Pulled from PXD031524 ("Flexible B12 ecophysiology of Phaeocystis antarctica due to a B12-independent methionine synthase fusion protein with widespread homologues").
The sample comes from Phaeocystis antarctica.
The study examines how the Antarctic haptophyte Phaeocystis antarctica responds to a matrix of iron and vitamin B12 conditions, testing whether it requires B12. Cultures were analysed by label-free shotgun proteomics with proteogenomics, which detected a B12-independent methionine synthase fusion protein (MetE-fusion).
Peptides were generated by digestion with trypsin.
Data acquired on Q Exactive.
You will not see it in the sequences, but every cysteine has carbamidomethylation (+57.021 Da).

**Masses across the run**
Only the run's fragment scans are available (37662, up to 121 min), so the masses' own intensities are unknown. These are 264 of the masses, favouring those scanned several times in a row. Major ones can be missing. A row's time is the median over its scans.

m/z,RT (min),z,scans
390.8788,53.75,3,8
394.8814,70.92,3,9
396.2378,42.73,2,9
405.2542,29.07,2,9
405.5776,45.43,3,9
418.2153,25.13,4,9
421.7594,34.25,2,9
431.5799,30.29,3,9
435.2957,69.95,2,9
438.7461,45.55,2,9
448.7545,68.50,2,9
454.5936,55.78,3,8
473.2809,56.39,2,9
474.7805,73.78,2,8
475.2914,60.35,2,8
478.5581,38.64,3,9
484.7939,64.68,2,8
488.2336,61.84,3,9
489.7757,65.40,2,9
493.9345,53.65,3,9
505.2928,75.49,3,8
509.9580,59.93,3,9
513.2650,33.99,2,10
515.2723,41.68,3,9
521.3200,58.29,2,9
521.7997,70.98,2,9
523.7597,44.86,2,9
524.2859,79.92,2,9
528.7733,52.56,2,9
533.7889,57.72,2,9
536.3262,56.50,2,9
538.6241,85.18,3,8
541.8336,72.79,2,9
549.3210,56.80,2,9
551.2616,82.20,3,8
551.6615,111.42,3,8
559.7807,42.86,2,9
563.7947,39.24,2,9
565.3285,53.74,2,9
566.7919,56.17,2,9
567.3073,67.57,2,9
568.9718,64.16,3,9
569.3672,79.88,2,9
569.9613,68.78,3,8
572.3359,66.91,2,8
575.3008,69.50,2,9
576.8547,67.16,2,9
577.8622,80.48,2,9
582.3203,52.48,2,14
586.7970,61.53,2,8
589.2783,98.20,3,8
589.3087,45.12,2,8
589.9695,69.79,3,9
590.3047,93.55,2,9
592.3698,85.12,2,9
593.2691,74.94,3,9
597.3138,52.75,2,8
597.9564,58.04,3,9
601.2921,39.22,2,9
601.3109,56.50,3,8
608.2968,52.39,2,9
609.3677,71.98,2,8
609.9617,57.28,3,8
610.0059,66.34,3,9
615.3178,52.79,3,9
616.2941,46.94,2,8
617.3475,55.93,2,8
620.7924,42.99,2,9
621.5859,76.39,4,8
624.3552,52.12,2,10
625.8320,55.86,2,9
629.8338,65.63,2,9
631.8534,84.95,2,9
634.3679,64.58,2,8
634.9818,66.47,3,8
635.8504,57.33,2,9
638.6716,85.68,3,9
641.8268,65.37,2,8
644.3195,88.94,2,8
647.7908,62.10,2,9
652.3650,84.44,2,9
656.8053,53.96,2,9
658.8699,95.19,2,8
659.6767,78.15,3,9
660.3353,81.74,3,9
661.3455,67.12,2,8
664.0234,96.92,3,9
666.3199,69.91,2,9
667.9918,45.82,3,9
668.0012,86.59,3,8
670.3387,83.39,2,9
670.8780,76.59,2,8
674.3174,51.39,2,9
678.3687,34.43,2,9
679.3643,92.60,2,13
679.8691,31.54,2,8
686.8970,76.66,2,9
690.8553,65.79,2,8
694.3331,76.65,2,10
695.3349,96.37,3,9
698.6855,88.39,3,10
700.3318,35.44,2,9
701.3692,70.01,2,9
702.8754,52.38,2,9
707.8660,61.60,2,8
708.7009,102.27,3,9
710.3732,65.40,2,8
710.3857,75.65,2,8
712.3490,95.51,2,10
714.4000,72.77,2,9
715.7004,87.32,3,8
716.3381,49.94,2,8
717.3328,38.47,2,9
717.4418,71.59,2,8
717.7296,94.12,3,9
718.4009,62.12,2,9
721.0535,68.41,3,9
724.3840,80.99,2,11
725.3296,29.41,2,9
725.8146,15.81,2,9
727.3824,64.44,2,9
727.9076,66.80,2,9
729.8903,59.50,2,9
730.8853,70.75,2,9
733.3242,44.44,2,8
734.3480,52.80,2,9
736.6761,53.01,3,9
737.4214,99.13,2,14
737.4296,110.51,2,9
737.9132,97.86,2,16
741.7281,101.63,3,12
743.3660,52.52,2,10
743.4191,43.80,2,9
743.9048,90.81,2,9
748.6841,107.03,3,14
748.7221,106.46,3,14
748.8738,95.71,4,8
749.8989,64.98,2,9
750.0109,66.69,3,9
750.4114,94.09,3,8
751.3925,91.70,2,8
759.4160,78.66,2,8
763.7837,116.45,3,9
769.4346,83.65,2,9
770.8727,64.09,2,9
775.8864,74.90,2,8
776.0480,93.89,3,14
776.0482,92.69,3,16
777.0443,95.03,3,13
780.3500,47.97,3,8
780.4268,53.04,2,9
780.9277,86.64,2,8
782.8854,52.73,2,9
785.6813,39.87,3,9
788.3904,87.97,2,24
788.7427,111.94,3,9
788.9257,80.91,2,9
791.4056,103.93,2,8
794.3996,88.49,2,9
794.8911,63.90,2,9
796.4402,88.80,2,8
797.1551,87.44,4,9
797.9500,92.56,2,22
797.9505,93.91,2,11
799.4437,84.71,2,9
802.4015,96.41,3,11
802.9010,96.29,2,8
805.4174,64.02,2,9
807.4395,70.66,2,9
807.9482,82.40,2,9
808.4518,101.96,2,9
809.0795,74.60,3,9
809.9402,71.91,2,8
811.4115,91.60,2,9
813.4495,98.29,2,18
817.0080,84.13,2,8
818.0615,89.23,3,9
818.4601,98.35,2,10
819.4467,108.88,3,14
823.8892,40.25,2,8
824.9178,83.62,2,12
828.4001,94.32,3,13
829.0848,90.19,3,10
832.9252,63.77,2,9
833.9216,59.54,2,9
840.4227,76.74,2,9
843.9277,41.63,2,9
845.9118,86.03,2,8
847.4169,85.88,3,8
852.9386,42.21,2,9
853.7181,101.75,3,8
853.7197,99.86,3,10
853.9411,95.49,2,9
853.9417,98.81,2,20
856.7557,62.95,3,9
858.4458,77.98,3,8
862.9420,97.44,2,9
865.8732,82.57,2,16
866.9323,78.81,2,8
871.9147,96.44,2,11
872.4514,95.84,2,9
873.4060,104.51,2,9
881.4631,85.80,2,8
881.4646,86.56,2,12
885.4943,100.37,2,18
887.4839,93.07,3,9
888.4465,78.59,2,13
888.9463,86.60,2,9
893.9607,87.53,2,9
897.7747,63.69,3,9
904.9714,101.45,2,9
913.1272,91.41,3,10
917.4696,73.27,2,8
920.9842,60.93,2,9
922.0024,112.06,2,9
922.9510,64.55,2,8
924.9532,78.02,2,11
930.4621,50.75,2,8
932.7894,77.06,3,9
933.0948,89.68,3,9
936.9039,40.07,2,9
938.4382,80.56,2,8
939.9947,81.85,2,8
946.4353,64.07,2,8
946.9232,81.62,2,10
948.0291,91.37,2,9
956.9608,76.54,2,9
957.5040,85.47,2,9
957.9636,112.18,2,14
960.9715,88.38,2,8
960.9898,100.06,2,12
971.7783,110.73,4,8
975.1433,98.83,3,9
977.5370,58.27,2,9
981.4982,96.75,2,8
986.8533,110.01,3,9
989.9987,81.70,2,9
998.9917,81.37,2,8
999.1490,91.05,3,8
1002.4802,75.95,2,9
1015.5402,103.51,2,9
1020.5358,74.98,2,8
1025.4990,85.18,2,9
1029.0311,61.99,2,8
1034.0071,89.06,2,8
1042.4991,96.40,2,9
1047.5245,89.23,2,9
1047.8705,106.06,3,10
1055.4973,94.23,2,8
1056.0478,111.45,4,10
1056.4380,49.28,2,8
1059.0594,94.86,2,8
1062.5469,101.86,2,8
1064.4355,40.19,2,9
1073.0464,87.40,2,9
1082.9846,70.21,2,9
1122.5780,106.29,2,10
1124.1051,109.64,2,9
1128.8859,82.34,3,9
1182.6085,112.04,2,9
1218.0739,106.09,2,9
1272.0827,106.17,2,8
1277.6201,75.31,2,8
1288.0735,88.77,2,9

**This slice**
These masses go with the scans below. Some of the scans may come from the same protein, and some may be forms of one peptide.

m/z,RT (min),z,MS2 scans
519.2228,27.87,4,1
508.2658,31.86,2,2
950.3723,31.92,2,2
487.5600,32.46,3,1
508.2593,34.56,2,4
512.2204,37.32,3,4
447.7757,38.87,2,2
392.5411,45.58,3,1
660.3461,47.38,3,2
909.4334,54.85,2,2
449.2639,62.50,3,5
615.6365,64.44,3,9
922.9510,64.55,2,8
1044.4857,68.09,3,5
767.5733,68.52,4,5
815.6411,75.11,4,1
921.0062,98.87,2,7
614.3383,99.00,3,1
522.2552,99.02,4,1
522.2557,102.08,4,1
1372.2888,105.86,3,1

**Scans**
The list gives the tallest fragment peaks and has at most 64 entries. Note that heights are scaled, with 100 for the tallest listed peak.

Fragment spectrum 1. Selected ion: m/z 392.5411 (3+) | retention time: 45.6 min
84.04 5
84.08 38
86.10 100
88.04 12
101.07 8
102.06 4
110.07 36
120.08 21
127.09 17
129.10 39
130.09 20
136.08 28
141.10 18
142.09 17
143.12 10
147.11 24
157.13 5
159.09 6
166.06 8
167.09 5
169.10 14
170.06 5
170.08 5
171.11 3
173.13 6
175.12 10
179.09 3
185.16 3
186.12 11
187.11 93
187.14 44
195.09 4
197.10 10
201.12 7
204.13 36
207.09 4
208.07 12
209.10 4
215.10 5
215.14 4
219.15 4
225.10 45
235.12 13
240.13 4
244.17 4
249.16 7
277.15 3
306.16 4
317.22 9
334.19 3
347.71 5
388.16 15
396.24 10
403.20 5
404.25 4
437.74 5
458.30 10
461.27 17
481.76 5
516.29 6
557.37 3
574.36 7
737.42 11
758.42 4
Ranking:
1. DVSHYIGSIGK, 0.99
Matched peaks: 84.08 = immonium K-NH3, 86.10 = immonium L/I, 88.04 = a1, 110.07 = immonium H, 129.10 = y1-H2O, 130.09 = y1-NH3, 136.08 = immonium Y, 143.12 = int(IG-CO), 147.11 = y1, 171.11 = int(IG), 173.13 = int(SI-CO), 186.12 = y2-H2O, 187.11 = a2, 197.10 = int(SH-CO), 201.12 = int(SI), 204.13 = y2, 207.09 = int(SH-H2O), 215.10 = b2, 225.10 = int(SH), 249.16 = int(YI-CO), 277.15 = int(YI), 317.22 = y3, 388.16 = int(SHY), 404.25 = y4, 437.74 = y8++, 461.27 = y5, 574.36 = y6, 737.42 = y7

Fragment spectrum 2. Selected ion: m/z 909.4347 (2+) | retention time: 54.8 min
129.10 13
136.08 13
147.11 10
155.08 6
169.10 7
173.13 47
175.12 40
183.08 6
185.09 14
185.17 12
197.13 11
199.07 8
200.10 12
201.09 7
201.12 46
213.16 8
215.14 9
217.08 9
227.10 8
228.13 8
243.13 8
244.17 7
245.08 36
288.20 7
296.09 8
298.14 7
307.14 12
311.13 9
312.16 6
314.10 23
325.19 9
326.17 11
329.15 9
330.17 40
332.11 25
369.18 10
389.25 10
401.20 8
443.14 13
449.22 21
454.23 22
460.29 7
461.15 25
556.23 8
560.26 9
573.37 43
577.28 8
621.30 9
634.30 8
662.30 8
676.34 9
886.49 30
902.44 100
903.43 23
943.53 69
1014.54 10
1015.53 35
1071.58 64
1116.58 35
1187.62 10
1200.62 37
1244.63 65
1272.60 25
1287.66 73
Ranking:
1. ESDEIGATLPEVQAACK, 0.99
Matched peaks: 129.10 = y1-H2O, 147.11 = y1, 199.07 = b2-H2O, 217.08 = b2, 307.14 = y2, 314.10 = b3-H2O, 326.17 = int(PEV), 332.11 = b3, 443.14 = b4-H2O, 449.22 = y4, 454.23 = int(PEVQ), 461.15 = b4, 556.23 = b5-H2O, 560.26 = y5-NH3, 577.28 = y5, 676.34 = y6, 902.44 = y8, 1015.53 = y9, 1116.58 = y10, 1187.62 = y11, 1244.63 = y12

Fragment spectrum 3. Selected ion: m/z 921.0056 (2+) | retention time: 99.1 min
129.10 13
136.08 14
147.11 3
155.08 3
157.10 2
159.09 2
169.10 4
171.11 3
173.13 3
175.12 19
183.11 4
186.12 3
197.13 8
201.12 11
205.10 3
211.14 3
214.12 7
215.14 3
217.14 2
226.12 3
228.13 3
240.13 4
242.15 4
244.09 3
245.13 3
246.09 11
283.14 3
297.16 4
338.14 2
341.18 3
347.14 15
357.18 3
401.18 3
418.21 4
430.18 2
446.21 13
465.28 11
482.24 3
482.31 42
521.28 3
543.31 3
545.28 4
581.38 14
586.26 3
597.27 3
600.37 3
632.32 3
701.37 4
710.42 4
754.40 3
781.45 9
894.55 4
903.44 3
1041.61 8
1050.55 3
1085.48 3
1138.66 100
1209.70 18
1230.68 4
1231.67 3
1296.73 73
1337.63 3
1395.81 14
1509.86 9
Ranking:
1. VTMNVSAPFLAEVPPLR, 0.99
Matched peaks: 169.10 = int(AP), 173.13 = a2, 175.12 = y1, 183.11 = b2-H2O, 186.12 = int(NV-CO), 197.13 = int(VP), 201.12 = b2, 211.14 = int(PL), 214.12 = int(NV), 217.14 = int(PF-CO), 245.13 = int(PF), 246.09 = int(MN), 347.14 = int(TMN), 418.21 = a4, 446.21 = b4, 465.28 = y4-NH3, 482.31 = y4, 545.28 = b5, 581.38 = y5, 710.42 = y6, 781.45 = y7, 894.55 = y8, 1041.61 = y9, 1138.66 = y10, 1209.70 = y11, 1296.73 = y12, 1395.81 = y13, 1509.86 = y14

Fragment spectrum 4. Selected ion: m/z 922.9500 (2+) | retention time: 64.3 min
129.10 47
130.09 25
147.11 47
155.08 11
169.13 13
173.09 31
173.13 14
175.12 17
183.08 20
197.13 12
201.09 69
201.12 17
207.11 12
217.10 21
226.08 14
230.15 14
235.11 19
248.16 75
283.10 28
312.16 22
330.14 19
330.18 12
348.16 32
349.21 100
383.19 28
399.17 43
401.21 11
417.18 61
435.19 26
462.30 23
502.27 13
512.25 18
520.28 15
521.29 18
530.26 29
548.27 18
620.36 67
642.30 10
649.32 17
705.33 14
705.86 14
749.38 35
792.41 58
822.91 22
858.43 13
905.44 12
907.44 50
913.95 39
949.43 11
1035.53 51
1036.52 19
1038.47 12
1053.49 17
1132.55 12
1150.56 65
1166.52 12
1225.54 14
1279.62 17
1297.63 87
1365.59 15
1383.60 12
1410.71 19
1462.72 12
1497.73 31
Ranking:
1. EAFSLFDKDGDGTITTK, 0.99
Matched peaks: 129.10 = y1-H2O, 130.09 = y1-NH3, 147.11 = y1, 173.09 = a2, 173.13 = int(SL-CO), 183.08 = b2-H2O, 201.09 = b2, 201.12 = int(SL), 207.11 = int(FS-CO), 217.10 = int(FS-H2O), 230.15 = y2-H2O, 235.11 = int(FS), 248.16 = y2, 330.14 = b3-H2O, 348.16 = b3, 349.21 = y3, 417.18 = b4-H2O, 435.19 = b4, 462.30 = y4, 520.28 = a5, 530.26 = b5-H2O, 548.27 = b5, 620.36 = y6, 649.32 = y12++, 705.86 = y13++, 749.38 = y14++, 792.41 = y8, 822.91 = y15++, 858.43 = y16++, 907.44 = y9, 913.95 = p-H2O++, 1035.53 = y10, 1053.49 = b9, 1132.55 = y11-H2O, 1150.56 = y11, 1225.54 = b11, 1279.62 = y12-H2O, 1297.63 = y12, 1365.59 = b13-H2O, 1383.60 = b13, 1410.71 = y13

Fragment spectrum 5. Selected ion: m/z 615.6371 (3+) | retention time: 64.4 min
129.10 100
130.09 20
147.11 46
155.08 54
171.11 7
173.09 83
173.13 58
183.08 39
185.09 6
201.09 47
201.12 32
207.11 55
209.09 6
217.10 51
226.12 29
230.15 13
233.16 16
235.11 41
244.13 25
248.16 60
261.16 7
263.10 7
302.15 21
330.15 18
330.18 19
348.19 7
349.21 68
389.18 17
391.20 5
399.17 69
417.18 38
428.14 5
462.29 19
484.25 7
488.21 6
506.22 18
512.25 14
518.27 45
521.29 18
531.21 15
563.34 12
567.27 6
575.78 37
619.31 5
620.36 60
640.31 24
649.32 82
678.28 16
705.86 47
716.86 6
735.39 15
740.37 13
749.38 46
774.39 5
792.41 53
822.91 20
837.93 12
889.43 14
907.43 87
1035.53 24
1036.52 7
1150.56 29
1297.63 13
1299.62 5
The same neutral mass as scan 4, in a different charge state and at about the same time. The peaks in common include that scan's y9, y10, y11, y12, y12++, y13++, y14++ and y15++.
Ranking:
1. EAFSLFDKDGDGTITTK, 0.99
Matched peaks: 129.10 = y1-H2O, 130.09 = y1-NH3, 147.11 = y1, 173.09 = a2, 173.13 = int(SL-CO), 183.08 = b2-H2O, 201.09 = b2, 201.12 = int(SL), 207.11 = int(FS-CO), 217.10 = int(FS-H2O), 230.15 = y2-H2O, 233.16 = int(LF-CO), 235.11 = int(FS), 244.13 = int(DK), 248.16 = y2, 261.16 = int(LF), 263.10 = int(FD), 330.15 = b3-H2O, 330.18 = int(FSL-H2O), 348.19 = int(FSL), 349.21 = y3, 391.20 = int(FDK), 417.18 = b4-H2O, 462.29 = y4, 506.22 = int(FDKD), 518.27 = y10++, 563.34 = y5, 567.27 = y11-NH3++, 575.78 = y11++, 620.36 = y6, 640.31 = y12-H2O++, 649.32 = y12++, 705.86 = y13++, 735.39 = y7, 740.37 = y14-H2O++, 749.38 = y14++, 774.39 = y8-H2O, 792.41 = y8, 822.91 = y15++, 889.43 = y9-H2O, 907.43 = y9, 1035.53 = y10, 1150.56 = y11, 1297.63 = y12

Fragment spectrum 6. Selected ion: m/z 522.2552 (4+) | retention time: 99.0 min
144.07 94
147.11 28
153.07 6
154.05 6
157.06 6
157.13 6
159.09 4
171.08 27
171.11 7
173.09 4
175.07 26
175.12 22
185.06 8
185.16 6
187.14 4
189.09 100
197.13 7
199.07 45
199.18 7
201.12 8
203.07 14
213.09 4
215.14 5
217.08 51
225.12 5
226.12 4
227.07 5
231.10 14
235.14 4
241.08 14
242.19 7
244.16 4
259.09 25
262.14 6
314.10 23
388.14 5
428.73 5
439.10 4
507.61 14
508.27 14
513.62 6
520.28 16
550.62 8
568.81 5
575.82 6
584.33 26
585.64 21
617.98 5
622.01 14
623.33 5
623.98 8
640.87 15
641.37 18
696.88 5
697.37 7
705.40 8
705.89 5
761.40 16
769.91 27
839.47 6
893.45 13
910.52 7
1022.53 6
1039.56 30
Ranking:
1. DTDSEEELKEAFR[+28.0313]VFDK, 0.85
Matched peaks: 147.11 = y1, 175.07 = int(DS-CO), 185.06 = int(DS-H2O), 189.09 = a2, 199.07 = b2-H2O, 203.07 = int(DS), 217.08 = b2, 231.10 = int(EE-CO), 241.08 = int(EE-H2O), 242.19 = int(LK), 259.09 = int(EE), 262.14 = y2, 314.10 = b3-H2O, 388.14 = int(EEE), 508.27 = y4, 513.62 = y12+++, 520.28 = y8++, 575.82 = y9-NH3++, 584.33 = y9++, 585.64 = y14+++, 623.98 = y15+++, 640.87 = y10++, 641.37 = y10++ 13C, 696.88 = y11-NH3++, 705.40 = y11++, 761.40 = y12-NH3++, 769.91 = y12++, 839.47 = y6, 910.52 = y7, 1022.53 = y8-NH3, 1039.56 = y8

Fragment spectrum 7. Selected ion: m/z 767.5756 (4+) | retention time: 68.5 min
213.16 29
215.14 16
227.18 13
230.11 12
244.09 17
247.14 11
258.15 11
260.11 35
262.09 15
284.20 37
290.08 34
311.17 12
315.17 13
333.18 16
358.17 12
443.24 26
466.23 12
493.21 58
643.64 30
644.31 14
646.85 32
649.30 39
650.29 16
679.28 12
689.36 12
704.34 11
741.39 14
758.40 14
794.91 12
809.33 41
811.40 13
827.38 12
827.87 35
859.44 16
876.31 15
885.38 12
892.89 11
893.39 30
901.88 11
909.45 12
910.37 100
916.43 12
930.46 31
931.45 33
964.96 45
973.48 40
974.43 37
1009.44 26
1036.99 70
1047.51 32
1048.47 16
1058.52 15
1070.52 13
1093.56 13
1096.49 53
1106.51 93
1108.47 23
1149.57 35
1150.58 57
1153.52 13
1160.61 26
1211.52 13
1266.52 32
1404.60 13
Ranking:
1. TAGQCEDNPFYMHLHCPVTCGVCEGK, 0.99
Matched peaks: 230.11 = b3, 315.17 = y3-H2O, 333.18 = y3, 358.17 = b4, 493.21 = y4, 649.30 = y6, 809.33 = y7, 827.38 = y14++, 876.31 = b8, 892.89 = y15++, 910.37 = y8, 974.43 = y16++, 1009.44 = y9, 1096.49 = y18++, 1106.51 = y10, 1153.52 = y19++, 1266.52 = y11

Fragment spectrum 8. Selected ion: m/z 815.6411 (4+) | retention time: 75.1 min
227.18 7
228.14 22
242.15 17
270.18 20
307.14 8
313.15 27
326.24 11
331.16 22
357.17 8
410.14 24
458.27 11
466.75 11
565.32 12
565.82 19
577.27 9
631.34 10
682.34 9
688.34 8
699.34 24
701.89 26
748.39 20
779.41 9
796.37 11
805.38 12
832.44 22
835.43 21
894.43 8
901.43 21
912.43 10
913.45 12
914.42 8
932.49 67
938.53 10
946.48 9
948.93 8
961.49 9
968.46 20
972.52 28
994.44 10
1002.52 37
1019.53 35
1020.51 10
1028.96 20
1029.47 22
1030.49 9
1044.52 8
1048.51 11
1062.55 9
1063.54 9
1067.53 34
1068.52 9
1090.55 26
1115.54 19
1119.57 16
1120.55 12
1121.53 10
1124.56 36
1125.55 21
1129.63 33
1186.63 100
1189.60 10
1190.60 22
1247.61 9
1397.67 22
Ranking:
1. KNPSHTLTNCPLSCGSCAALASPSGLSLACK, 0.90
Matched peaks: 307.14 = y2, 466.75 = y9++, 577.27 = b10++, 682.34 = b12++, 748.39 = y7, 835.43 = y8, 932.49 = y9, 948.93 = y19++, 1019.53 = y10, 1028.96 = b19++, 1090.55 = y11, 1186.63 = y12-NH3

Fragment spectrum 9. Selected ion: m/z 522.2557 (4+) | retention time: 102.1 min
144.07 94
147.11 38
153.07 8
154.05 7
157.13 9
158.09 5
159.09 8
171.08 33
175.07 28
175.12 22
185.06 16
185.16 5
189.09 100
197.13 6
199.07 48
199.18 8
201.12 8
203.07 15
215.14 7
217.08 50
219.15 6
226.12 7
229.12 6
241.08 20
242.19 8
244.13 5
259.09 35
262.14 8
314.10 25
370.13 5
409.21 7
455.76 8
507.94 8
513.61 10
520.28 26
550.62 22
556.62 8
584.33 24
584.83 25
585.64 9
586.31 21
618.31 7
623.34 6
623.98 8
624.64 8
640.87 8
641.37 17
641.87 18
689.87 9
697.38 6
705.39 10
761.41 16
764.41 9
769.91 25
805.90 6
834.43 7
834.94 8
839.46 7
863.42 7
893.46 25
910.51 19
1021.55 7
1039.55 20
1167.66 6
Same precursor as scan 6, but 3 min later. Recurring here: scan 6's y8++, y9++, y10++, y11++, y12++, y12+++, y14+++ and y15+++.
Ranking:
1. DTDSEEELKEAFR[+28.0313]VFDK, 0.85
Matched peaks: 147.11 = y1, 175.07 = int(DS-CO), 185.06 = int(DS-H2O), 189.09 = a2, 199.07 = b2-H2O, 203.07 = int(DS), 217.08 = b2, 241.08 = int(EE-H2O), 242.19 = int(LK), 244.13 = y2-H2O, 259.09 = int(EE), 262.14 = y2, 314.10 = b3-H2O, 409.21 = y3, 455.76 = y7++, 513.61 = y12+++, 520.28 = y8++, 556.62 = y13+++, 584.33 = y9++, 584.83 = y9++ 13C, 585.64 = y14+++, 623.98 = y15+++, 640.87 = y10++, 705.39 = y11++, 761.41 = y12-NH3++, 769.91 = y12++, 834.43 = y13++, 910.51 = y7, 1021.55 = y8-H2O, 1039.55 = y8, 1167.66 = y9

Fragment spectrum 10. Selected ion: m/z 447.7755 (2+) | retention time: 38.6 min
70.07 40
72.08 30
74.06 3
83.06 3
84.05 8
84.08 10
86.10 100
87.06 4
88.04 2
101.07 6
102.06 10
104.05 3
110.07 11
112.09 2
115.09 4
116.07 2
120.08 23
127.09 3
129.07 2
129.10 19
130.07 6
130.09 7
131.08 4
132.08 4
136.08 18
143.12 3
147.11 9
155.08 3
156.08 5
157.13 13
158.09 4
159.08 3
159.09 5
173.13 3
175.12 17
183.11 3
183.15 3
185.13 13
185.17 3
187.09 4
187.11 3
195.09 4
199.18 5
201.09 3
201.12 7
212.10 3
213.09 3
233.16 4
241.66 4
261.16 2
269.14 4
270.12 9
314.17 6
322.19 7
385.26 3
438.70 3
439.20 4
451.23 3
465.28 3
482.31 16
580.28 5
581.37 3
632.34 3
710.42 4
Relative to scan 3, the neutral mass is about 946.46 Da lighter. Recurring here: that scan's y1, y4, y5 and y6.
Ranking:
1. LAEVPPLR, 0.95
Matched peaks: 70.07 = immonium P, 72.08 = immonium V, 84.05 = immonium E-H2O, 86.10 = immonium L/I, 102.06 = immonium E, 112.09 = immonium R-NH3, 157.13 = a2, 158.09 = y1-NH3, 175.12 = y1, 185.13 = b2, 201.09 = int(AE), 241.66 = y4++, 314.17 = b3, 385.26 = y3, 465.28 = y4-NH3, 482.31 = y4, 581.37 = y5, 710.42 = y6

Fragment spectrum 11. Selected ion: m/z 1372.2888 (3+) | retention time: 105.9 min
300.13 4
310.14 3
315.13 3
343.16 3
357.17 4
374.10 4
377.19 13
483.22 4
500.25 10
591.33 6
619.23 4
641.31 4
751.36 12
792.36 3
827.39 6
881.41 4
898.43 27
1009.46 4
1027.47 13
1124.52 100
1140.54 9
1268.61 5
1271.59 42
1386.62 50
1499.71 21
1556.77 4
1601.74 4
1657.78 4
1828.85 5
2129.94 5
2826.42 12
Ranking:
1. SLGQNPTEAELQDM[+15.9949]INEVDADGNGTIDFPEFCTLMAR, 0.90
Matched peaks: 300.13 = int(GQN), 343.16 = int(NEV), 357.17 = int(LQD), 377.19 = y3, 483.22 = b5-NH3, 500.25 = b5, 591.33 = y5, 641.31 = int(PTEAEL), 751.36 = y6, 792.36 = y13-NH3++, 827.39 = b8, 881.41 = b9-NH3, 898.43 = b9, 1009.46 = b10-H2O, 1027.47 = b10, 1124.52 = y9, 1140.54 = b11, 1268.61 = b12, 1271.59 = y10, 1386.62 = y11, 1499.71 = y12, 1657.78 = y14, 1828.85 = y16, 2129.94 = y19

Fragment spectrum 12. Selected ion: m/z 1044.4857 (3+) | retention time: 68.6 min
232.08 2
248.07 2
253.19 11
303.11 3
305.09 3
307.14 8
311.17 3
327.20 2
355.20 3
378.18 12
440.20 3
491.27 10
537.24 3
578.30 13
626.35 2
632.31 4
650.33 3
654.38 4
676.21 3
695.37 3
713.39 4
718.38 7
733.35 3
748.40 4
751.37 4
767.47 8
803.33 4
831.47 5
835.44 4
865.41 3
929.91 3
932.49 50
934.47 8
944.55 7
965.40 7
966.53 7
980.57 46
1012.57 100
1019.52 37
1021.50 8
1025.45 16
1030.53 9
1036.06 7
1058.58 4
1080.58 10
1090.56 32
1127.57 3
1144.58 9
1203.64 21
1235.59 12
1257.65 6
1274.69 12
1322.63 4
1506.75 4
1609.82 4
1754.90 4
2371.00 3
Relative to scan 8, the neutral mass is about 128.10 Da lighter. Recurring here: scan 8's y2, y7, y8, y9, y10 and y11.
Ranking:
1. NPSHTLTNCPLSCGSCAALASPSGLSLACK, 0.99
Matched peaks: 232.08 = int(CA), 248.07 = int(SC), 303.11 = int(CAA), 305.09 = int(SCG), 307.14 = y2, 327.20 = int(AALA), 355.20 = int(PSGL), 378.18 = y3, 491.27 = y4, 537.24 = b5, 578.30 = y5, 632.31 = b6-H2O, 650.33 = b6, 733.35 = b7-H2O, 748.40 = y7, 751.37 = b7, 835.44 = y8, 865.41 = b8, 932.49 = y9, 1019.52 = y10, 1025.45 = b9, 1090.56 = y11, 1203.64 = y12, 1235.59 = b11, 1257.65 = y13-NH3, 1274.69 = y13, 1322.63 = b12

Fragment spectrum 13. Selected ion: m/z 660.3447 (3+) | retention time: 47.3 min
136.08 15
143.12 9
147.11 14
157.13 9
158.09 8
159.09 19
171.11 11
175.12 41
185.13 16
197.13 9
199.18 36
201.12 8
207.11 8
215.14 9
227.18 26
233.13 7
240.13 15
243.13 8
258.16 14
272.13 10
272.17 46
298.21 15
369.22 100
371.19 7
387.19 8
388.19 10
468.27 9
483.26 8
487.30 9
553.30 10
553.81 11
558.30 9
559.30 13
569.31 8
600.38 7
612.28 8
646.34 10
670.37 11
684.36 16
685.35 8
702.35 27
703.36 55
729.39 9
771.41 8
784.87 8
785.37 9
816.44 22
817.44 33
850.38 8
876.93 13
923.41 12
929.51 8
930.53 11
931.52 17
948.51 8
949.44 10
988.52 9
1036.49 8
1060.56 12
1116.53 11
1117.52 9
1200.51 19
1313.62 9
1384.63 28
Ranking:
1. LIAISTEGVDRPDGADPPR, 0.90
Matched peaks: 158.09 = y1-NH3, 175.12 = y1, 199.18 = a2, 227.18 = b2, 272.17 = y2, 298.21 = b3, 369.22 = y3, 387.19 = int(TEGV), 684.36 = b13++, 784.87 = y15++, 785.37 = y15++ 13C, 876.93 = y17++

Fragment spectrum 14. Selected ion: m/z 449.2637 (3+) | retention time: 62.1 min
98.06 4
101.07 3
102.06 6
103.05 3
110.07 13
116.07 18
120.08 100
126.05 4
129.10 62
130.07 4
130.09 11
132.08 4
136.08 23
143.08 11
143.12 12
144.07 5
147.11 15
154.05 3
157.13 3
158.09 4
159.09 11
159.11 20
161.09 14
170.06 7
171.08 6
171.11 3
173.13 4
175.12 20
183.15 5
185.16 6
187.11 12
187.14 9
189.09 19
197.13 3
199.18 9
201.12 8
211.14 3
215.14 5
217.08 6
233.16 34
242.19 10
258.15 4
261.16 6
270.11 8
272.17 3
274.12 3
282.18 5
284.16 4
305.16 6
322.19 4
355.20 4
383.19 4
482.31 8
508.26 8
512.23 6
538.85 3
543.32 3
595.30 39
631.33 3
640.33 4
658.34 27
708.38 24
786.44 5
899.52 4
Ranking:
1. FLSVLKPGDLEK, 0.90
Matched peaks: 102.06 = immonium E, 120.08 = immonium F, 129.10 = y1-H2O, 130.07 = y2-NH3++, 130.09 = y1-NH3, 147.11 = y1, 233.16 = a2, 258.15 = y2-H2O, 261.16 = b2, 270.11 = int(PGD), 383.19 = int(PGDL), 512.23 = int(PGDLE), 543.32 = y10++, 640.33 = y6-H2O, 658.34 = y6, 786.44 = y7, 899.52 = y8

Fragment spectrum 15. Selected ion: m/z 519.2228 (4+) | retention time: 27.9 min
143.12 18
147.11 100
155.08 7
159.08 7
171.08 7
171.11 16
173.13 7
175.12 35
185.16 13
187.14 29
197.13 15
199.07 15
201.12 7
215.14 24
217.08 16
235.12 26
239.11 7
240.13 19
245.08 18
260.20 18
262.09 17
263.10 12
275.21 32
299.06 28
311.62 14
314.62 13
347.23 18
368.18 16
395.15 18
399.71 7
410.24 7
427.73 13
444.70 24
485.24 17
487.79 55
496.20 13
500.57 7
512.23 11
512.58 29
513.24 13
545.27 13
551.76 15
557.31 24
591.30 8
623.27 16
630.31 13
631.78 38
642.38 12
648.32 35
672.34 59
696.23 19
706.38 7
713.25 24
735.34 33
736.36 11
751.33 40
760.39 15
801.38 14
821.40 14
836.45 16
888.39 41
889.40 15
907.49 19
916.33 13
Ranking:
1. CPHTCGVCTHLCSDLEK, 0.85
2. CPHTCGVCTLHCSDLEK, 0.10
The peaks leave doubt about the order of one residue pair.
Matched peaks (first sequence): 147.11 = y1, 368.18 = y9+++, 395.15 = b3, 496.20 = b4, 512.23 = int(CTHL), 551.76 = y9++, 591.30 = y5, 623.27 = y10-NH3++, 631.78 = y10++, 713.25 = b6, 751.33 = y6

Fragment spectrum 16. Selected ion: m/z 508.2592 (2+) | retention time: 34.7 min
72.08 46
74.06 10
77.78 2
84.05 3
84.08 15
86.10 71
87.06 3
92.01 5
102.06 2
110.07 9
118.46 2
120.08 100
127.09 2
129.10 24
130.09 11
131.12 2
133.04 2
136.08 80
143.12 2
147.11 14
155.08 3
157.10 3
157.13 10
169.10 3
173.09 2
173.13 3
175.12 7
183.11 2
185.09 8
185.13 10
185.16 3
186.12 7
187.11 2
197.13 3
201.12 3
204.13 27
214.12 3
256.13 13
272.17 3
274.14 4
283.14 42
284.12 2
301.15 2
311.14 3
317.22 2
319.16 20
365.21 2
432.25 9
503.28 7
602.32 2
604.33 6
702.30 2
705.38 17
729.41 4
Ranking:
1. FYTTAIDGK, 0.99
Matched peaks: 74.06 = immonium T, 84.08 = immonium K-NH3, 86.10 = immonium L/I, 120.08 = immonium F, 129.10 = y1-H2O, 130.09 = y1-NH3, 136.08 = immonium Y, 147.11 = y1, 155.08 = int(TA-H2O), 157.13 = int(AI-CO), 173.09 = int(TA), 185.13 = int(AI), 186.12 = y2-H2O, 187.11 = y2-NH3, 204.13 = y2, 256.13 = int(TTA-H2O), 274.14 = int(TTA), 283.14 = a2, 301.15 = y3-H2O, 311.14 = b2, 319.16 = y3, 432.25 = y4, 503.28 = y5, 604.33 = y6, 705.38 = y7

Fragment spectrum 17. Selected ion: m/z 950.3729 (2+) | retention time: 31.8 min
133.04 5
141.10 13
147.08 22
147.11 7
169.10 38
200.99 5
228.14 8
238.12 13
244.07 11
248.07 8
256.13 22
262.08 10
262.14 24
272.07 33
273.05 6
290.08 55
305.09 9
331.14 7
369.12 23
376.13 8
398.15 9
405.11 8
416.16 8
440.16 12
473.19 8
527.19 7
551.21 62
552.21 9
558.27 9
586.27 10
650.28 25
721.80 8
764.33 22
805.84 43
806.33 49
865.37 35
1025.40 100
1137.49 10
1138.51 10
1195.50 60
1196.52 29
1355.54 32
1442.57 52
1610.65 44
Ranking:
1. ECPASCGICTNVCEDK, 0.99
Matched peaks: 133.04 = immonium C(cam), 141.10 = int(PA-CO), 147.11 = y1, 169.10 = int(PA), 238.12 = int(PAS-H2O), 248.07 = int(SC), 256.13 = int(PAS), 262.08 = a2, 262.14 = y2, 272.07 = b2-H2O, 290.08 = b2, 305.09 = int(SCG), 331.14 = int(CGI), 369.12 = b3-H2O, 405.11 = int(CED), 416.16 = int(CPAS), 440.16 = b4-H2O, 527.19 = b5-H2O, 551.21 = y4, 586.27 = int(PASCGI), 650.28 = y5, 721.80 = y12++, 764.33 = y6, 805.84 = y14++, 806.33 = y14++ 13C, 865.37 = y7, 1025.40 = y8, 1195.50 = y10, 1355.54 = y11, 1442.57 = y12, 1610.65 = y14

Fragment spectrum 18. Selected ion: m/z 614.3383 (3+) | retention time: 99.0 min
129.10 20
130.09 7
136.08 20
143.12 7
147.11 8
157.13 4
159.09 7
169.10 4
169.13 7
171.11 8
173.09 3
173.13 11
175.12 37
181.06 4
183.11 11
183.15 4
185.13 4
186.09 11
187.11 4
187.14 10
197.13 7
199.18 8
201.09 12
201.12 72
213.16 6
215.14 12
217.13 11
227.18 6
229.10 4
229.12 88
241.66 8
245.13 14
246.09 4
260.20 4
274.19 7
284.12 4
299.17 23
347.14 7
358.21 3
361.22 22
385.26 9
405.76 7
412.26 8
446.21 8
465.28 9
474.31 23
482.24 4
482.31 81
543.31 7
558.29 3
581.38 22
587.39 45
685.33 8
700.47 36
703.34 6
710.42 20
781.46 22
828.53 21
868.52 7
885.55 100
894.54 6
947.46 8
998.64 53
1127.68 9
Same neutral mass as scan 3, at another charge and at about the same time. The peaks in common include that scan's b2, b4, y1, y4, y5, y6, y7 and y8.
Ranking:
1. VTMNVSAPFLAEVPPLR, 0.99
Matched peaks: 173.13 = a2, 175.12 = y1, 183.11 = b2-H2O, 201.12 = b2, 241.66 = y4++, 347.14 = int(TMN), 358.21 = int(PFL), 385.26 = y3, 446.21 = b4, 465.28 = y4-NH3, 482.31 = y4, 558.29 = int(PFLAE), 581.38 = y5, 685.33 = b7-H2O, 703.34 = b7, 710.42 = y6, 781.46 = y7, 894.54 = y8, 947.46 = b9

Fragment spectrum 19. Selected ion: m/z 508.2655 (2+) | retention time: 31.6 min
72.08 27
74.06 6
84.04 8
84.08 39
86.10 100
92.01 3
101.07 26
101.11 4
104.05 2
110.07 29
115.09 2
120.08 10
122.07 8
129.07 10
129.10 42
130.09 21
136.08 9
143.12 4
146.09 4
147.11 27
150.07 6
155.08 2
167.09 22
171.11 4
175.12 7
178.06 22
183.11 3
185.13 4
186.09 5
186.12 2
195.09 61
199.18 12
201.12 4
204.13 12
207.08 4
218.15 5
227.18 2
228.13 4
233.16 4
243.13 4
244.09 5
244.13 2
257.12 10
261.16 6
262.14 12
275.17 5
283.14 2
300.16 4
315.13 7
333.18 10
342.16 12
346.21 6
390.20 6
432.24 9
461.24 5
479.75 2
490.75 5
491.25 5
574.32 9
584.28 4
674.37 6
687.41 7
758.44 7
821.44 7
Ranking:
1. GHFLEVADK, 0.99
Matched peaks: 72.08 = immonium V, 84.04 = immonium E-H2O, 84.08 = immonium K-NH3, 86.10 = immonium L/I, 101.11 = immonium K, 110.07 = immonium H, 120.08 = immonium F, 129.10 = y1-H2O, 130.09 = y1-NH3, 143.12 = int(VA-CO), 147.11 = y1, 167.09 = a2, 171.11 = int(VA), 195.09 = b2, 233.16 = int(FL-CO), 243.13 = int(LE), 244.13 = y2-H2O, 261.16 = int(FL), 262.14 = y2, 300.16 = int(EVA), 333.18 = y3, 342.16 = b3, 390.20 = int(FLE), 432.24 = y4, 479.75 = y8++, 584.28 = b5, 674.37 = y6, 821.44 = y7

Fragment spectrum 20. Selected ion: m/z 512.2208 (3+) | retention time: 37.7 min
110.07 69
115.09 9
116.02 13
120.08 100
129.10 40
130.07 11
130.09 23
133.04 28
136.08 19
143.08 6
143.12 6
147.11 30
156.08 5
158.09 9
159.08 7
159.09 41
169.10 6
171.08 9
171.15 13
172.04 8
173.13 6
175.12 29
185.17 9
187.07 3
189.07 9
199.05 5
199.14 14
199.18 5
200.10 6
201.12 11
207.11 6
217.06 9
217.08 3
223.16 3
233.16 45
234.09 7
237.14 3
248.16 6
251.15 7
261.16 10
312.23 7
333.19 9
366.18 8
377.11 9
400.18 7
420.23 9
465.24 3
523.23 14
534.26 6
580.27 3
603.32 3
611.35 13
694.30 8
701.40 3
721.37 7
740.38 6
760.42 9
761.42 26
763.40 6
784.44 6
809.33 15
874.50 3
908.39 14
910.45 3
Ranking:
1. CTDIHVDCNSWK, 0.99
Matched peaks: 110.07 = immonium H, 129.10 = y1-H2O, 130.09 = y1-NH3, 133.04 = a1, 147.11 = y1, 159.09 = immonium W, 234.09 = a2, 333.19 = y2, 366.18 = int(DIH), 377.11 = b3, 420.23 = y3, 465.24 = int(DIHV), 523.23 = y8++, 534.26 = y4, 694.30 = y5, 809.33 = y6, 908.39 = y7

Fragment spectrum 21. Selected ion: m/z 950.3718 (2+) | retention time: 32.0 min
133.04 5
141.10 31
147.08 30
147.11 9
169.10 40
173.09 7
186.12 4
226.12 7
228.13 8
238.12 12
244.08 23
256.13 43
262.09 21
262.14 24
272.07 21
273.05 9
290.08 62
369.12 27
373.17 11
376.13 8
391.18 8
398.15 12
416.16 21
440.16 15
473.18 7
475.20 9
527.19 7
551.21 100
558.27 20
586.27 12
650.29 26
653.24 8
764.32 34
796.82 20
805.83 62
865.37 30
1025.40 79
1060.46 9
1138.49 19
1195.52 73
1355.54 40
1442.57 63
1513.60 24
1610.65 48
The same precursor as scan 17 and at about the same time. The peaks in common include scan 17's y6, y7, y8, y10, y11, y12, y14 and y14++.
Ranking:
1. ECPASCGICTNVCEDK, 0.99
Matched peaks: 133.04 = immonium C(cam), 141.10 = int(PA-CO), 147.11 = y1, 169.10 = int(PA), 238.12 = int(PAS-H2O), 256.13 = int(PAS), 262.09 = a2, 262.14 = y2, 272.07 = b2-H2O, 290.08 = b2, 369.12 = b3-H2O, 373.17 = y3-H2O, 376.13 = int(CTN), 391.18 = y3, 416.16 = int(CPAS), 440.16 = b4-H2O, 473.18 = int(PASCG), 475.20 = int(CTNV), 527.19 = b5-H2O, 551.21 = y4, 586.27 = int(PASCGI), 650.29 = y5, 764.32 = y6, 796.82 = y14-H2O++, 805.83 = y14++, 865.37 = y7, 1025.40 = y8, 1138.49 = y9, 1195.52 = y10, 1355.54 = y11, 1442.57 = y12, 1513.60 = y13, 1610.65 = y14

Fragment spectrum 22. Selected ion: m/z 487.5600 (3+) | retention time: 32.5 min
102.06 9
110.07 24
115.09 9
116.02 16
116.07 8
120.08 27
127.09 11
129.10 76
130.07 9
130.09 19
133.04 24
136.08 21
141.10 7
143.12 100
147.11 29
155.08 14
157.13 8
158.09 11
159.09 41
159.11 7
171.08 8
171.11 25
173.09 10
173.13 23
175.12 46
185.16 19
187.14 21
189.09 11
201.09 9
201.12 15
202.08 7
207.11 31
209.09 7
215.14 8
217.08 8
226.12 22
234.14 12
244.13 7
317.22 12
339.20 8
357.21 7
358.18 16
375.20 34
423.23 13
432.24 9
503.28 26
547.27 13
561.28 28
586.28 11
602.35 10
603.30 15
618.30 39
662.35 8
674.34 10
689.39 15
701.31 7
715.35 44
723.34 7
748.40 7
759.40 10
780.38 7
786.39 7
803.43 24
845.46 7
Ranking:
1. DKLNDCPGWAER, 0.99
Matched peaks: 102.06 = immonium E, 133.04 = immonium C(cam), 158.09 = y1-NH3, 159.09 = immonium W, 175.12 = y1, 226.12 = b2-H2O, 244.13 = b2, 339.20 = b3-H2O, 357.21 = b3, 358.18 = y6++, 375.20 = y3, 561.28 = y4, 586.28 = b5, 618.30 = y5, 715.35 = y6

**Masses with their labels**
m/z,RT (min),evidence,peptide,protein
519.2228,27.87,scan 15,CPHTCGVCTHLCSDLEK,ShKT domain-containing protein (A0A7S0EJK6)
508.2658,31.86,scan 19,GHFLEVADK,Adenosine kinase (A0A7S0HYE6)
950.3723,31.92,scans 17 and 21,ECPASCGICTNVCEDK,a variant or close relative of ShKT domain-containing protein (A0A7S0EJK6)
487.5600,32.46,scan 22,DKLNDCPGWAER,ShKT domain-containing protein (A0A7S0EJK6)
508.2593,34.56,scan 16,FYTTAIDGK,ShKT domain-containing protein (A0A7S0EJK6)
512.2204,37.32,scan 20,CTDIHVDCNSWK,ShKT domain-containing protein (A0A7S0EJK6)
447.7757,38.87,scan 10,LAEVPPLR,Adenosine kinase (A0A7S0HYE6)
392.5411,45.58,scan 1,DVSHYIGSIGK,Adenosine kinase (A0A7S0HYE6)
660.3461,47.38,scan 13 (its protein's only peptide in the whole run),LIAISTEGVDRPDGADPPR,NAD(P)-binding domain-containing protein (A0A7S0ND53) (rests on one peptide)
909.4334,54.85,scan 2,ESDEIGATLPEVQAACK,Nucleolar protein 56 (A0A7S0EYM4)
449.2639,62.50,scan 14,FLSVLKPGDLEK,Nucleolar protein 56 (A0A7S0EYM4)
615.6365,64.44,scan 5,EAFSLFDKDGDGTITTK,Calmodulin (A0A7S0HL05)
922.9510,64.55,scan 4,EAFSLFDKDGDGTITTK,Calmodulin (A0A7S0HL05)
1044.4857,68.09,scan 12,NPSHTLTNCPLSCGSCAALASPSGLSLACK,ShKT domain-containing protein (A0A7S0EJK6)
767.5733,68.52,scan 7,TAGQCEDNPFYMHLHCPVTCGVCEGK,ShKT domain-containing protein (A0A7S0EJK6)
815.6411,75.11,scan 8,KNPSHTLTNCPLSCGSCAALASPSGLSLACK,ShKT domain-containing protein (A0A7S0EJK6)
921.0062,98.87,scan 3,VTMNVSAPFLAEVPPLR,Adenosine kinase (A0A7S0HYE6)
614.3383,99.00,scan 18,VTMNVSAPFLAEVPPLR,Adenosine kinase (A0A7S0HYE6)
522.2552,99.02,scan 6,DTDSEEELKEAFR[+28.0313]VFDK,Calmodulin (A0A7S0HL05)
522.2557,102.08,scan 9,DTDSEEELKEAFR[+28.0313]VFDK,Calmodulin (A0A7S0HL05)
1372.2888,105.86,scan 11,SLGQNPTEAELQDM[+15.9949]INEVDADGNGTIDFPEFCTLMAR,Calmodulin (A0A7S0HL05)

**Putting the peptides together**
- Scans 1, 3, 10, 18 and 19: 4 peptides of Adenosine kinase (PANT1444_LOCUS18056, A0A7S0HYE6). These scans cover residues 58-68, 86-94 and 171-187 of its 332 residues.
- Scans 2 and 14: 2 peptides of Nucleolar protein 56 (PANT1444_LOCUS14298, A0A7S0EYM4). These scans cover residues 30-46 and 145-156 of its 517 residues.
- Scans 4, 5, 6, 9 and 11: 3 peptides of Calmodulin (PANT1444_LOCUS8027, A0A7S0HL05). These scans cover residues 16-32, 40-76 and 80-96 of its 150 residues.
- Scans 7, 8, 12, 15, 16, 17, 20, 21 and 22: 8 peptides of ShKT domain-containing protein (PANT1444_LOCUS8995, A0A7S0EJK6) or of its close relatives.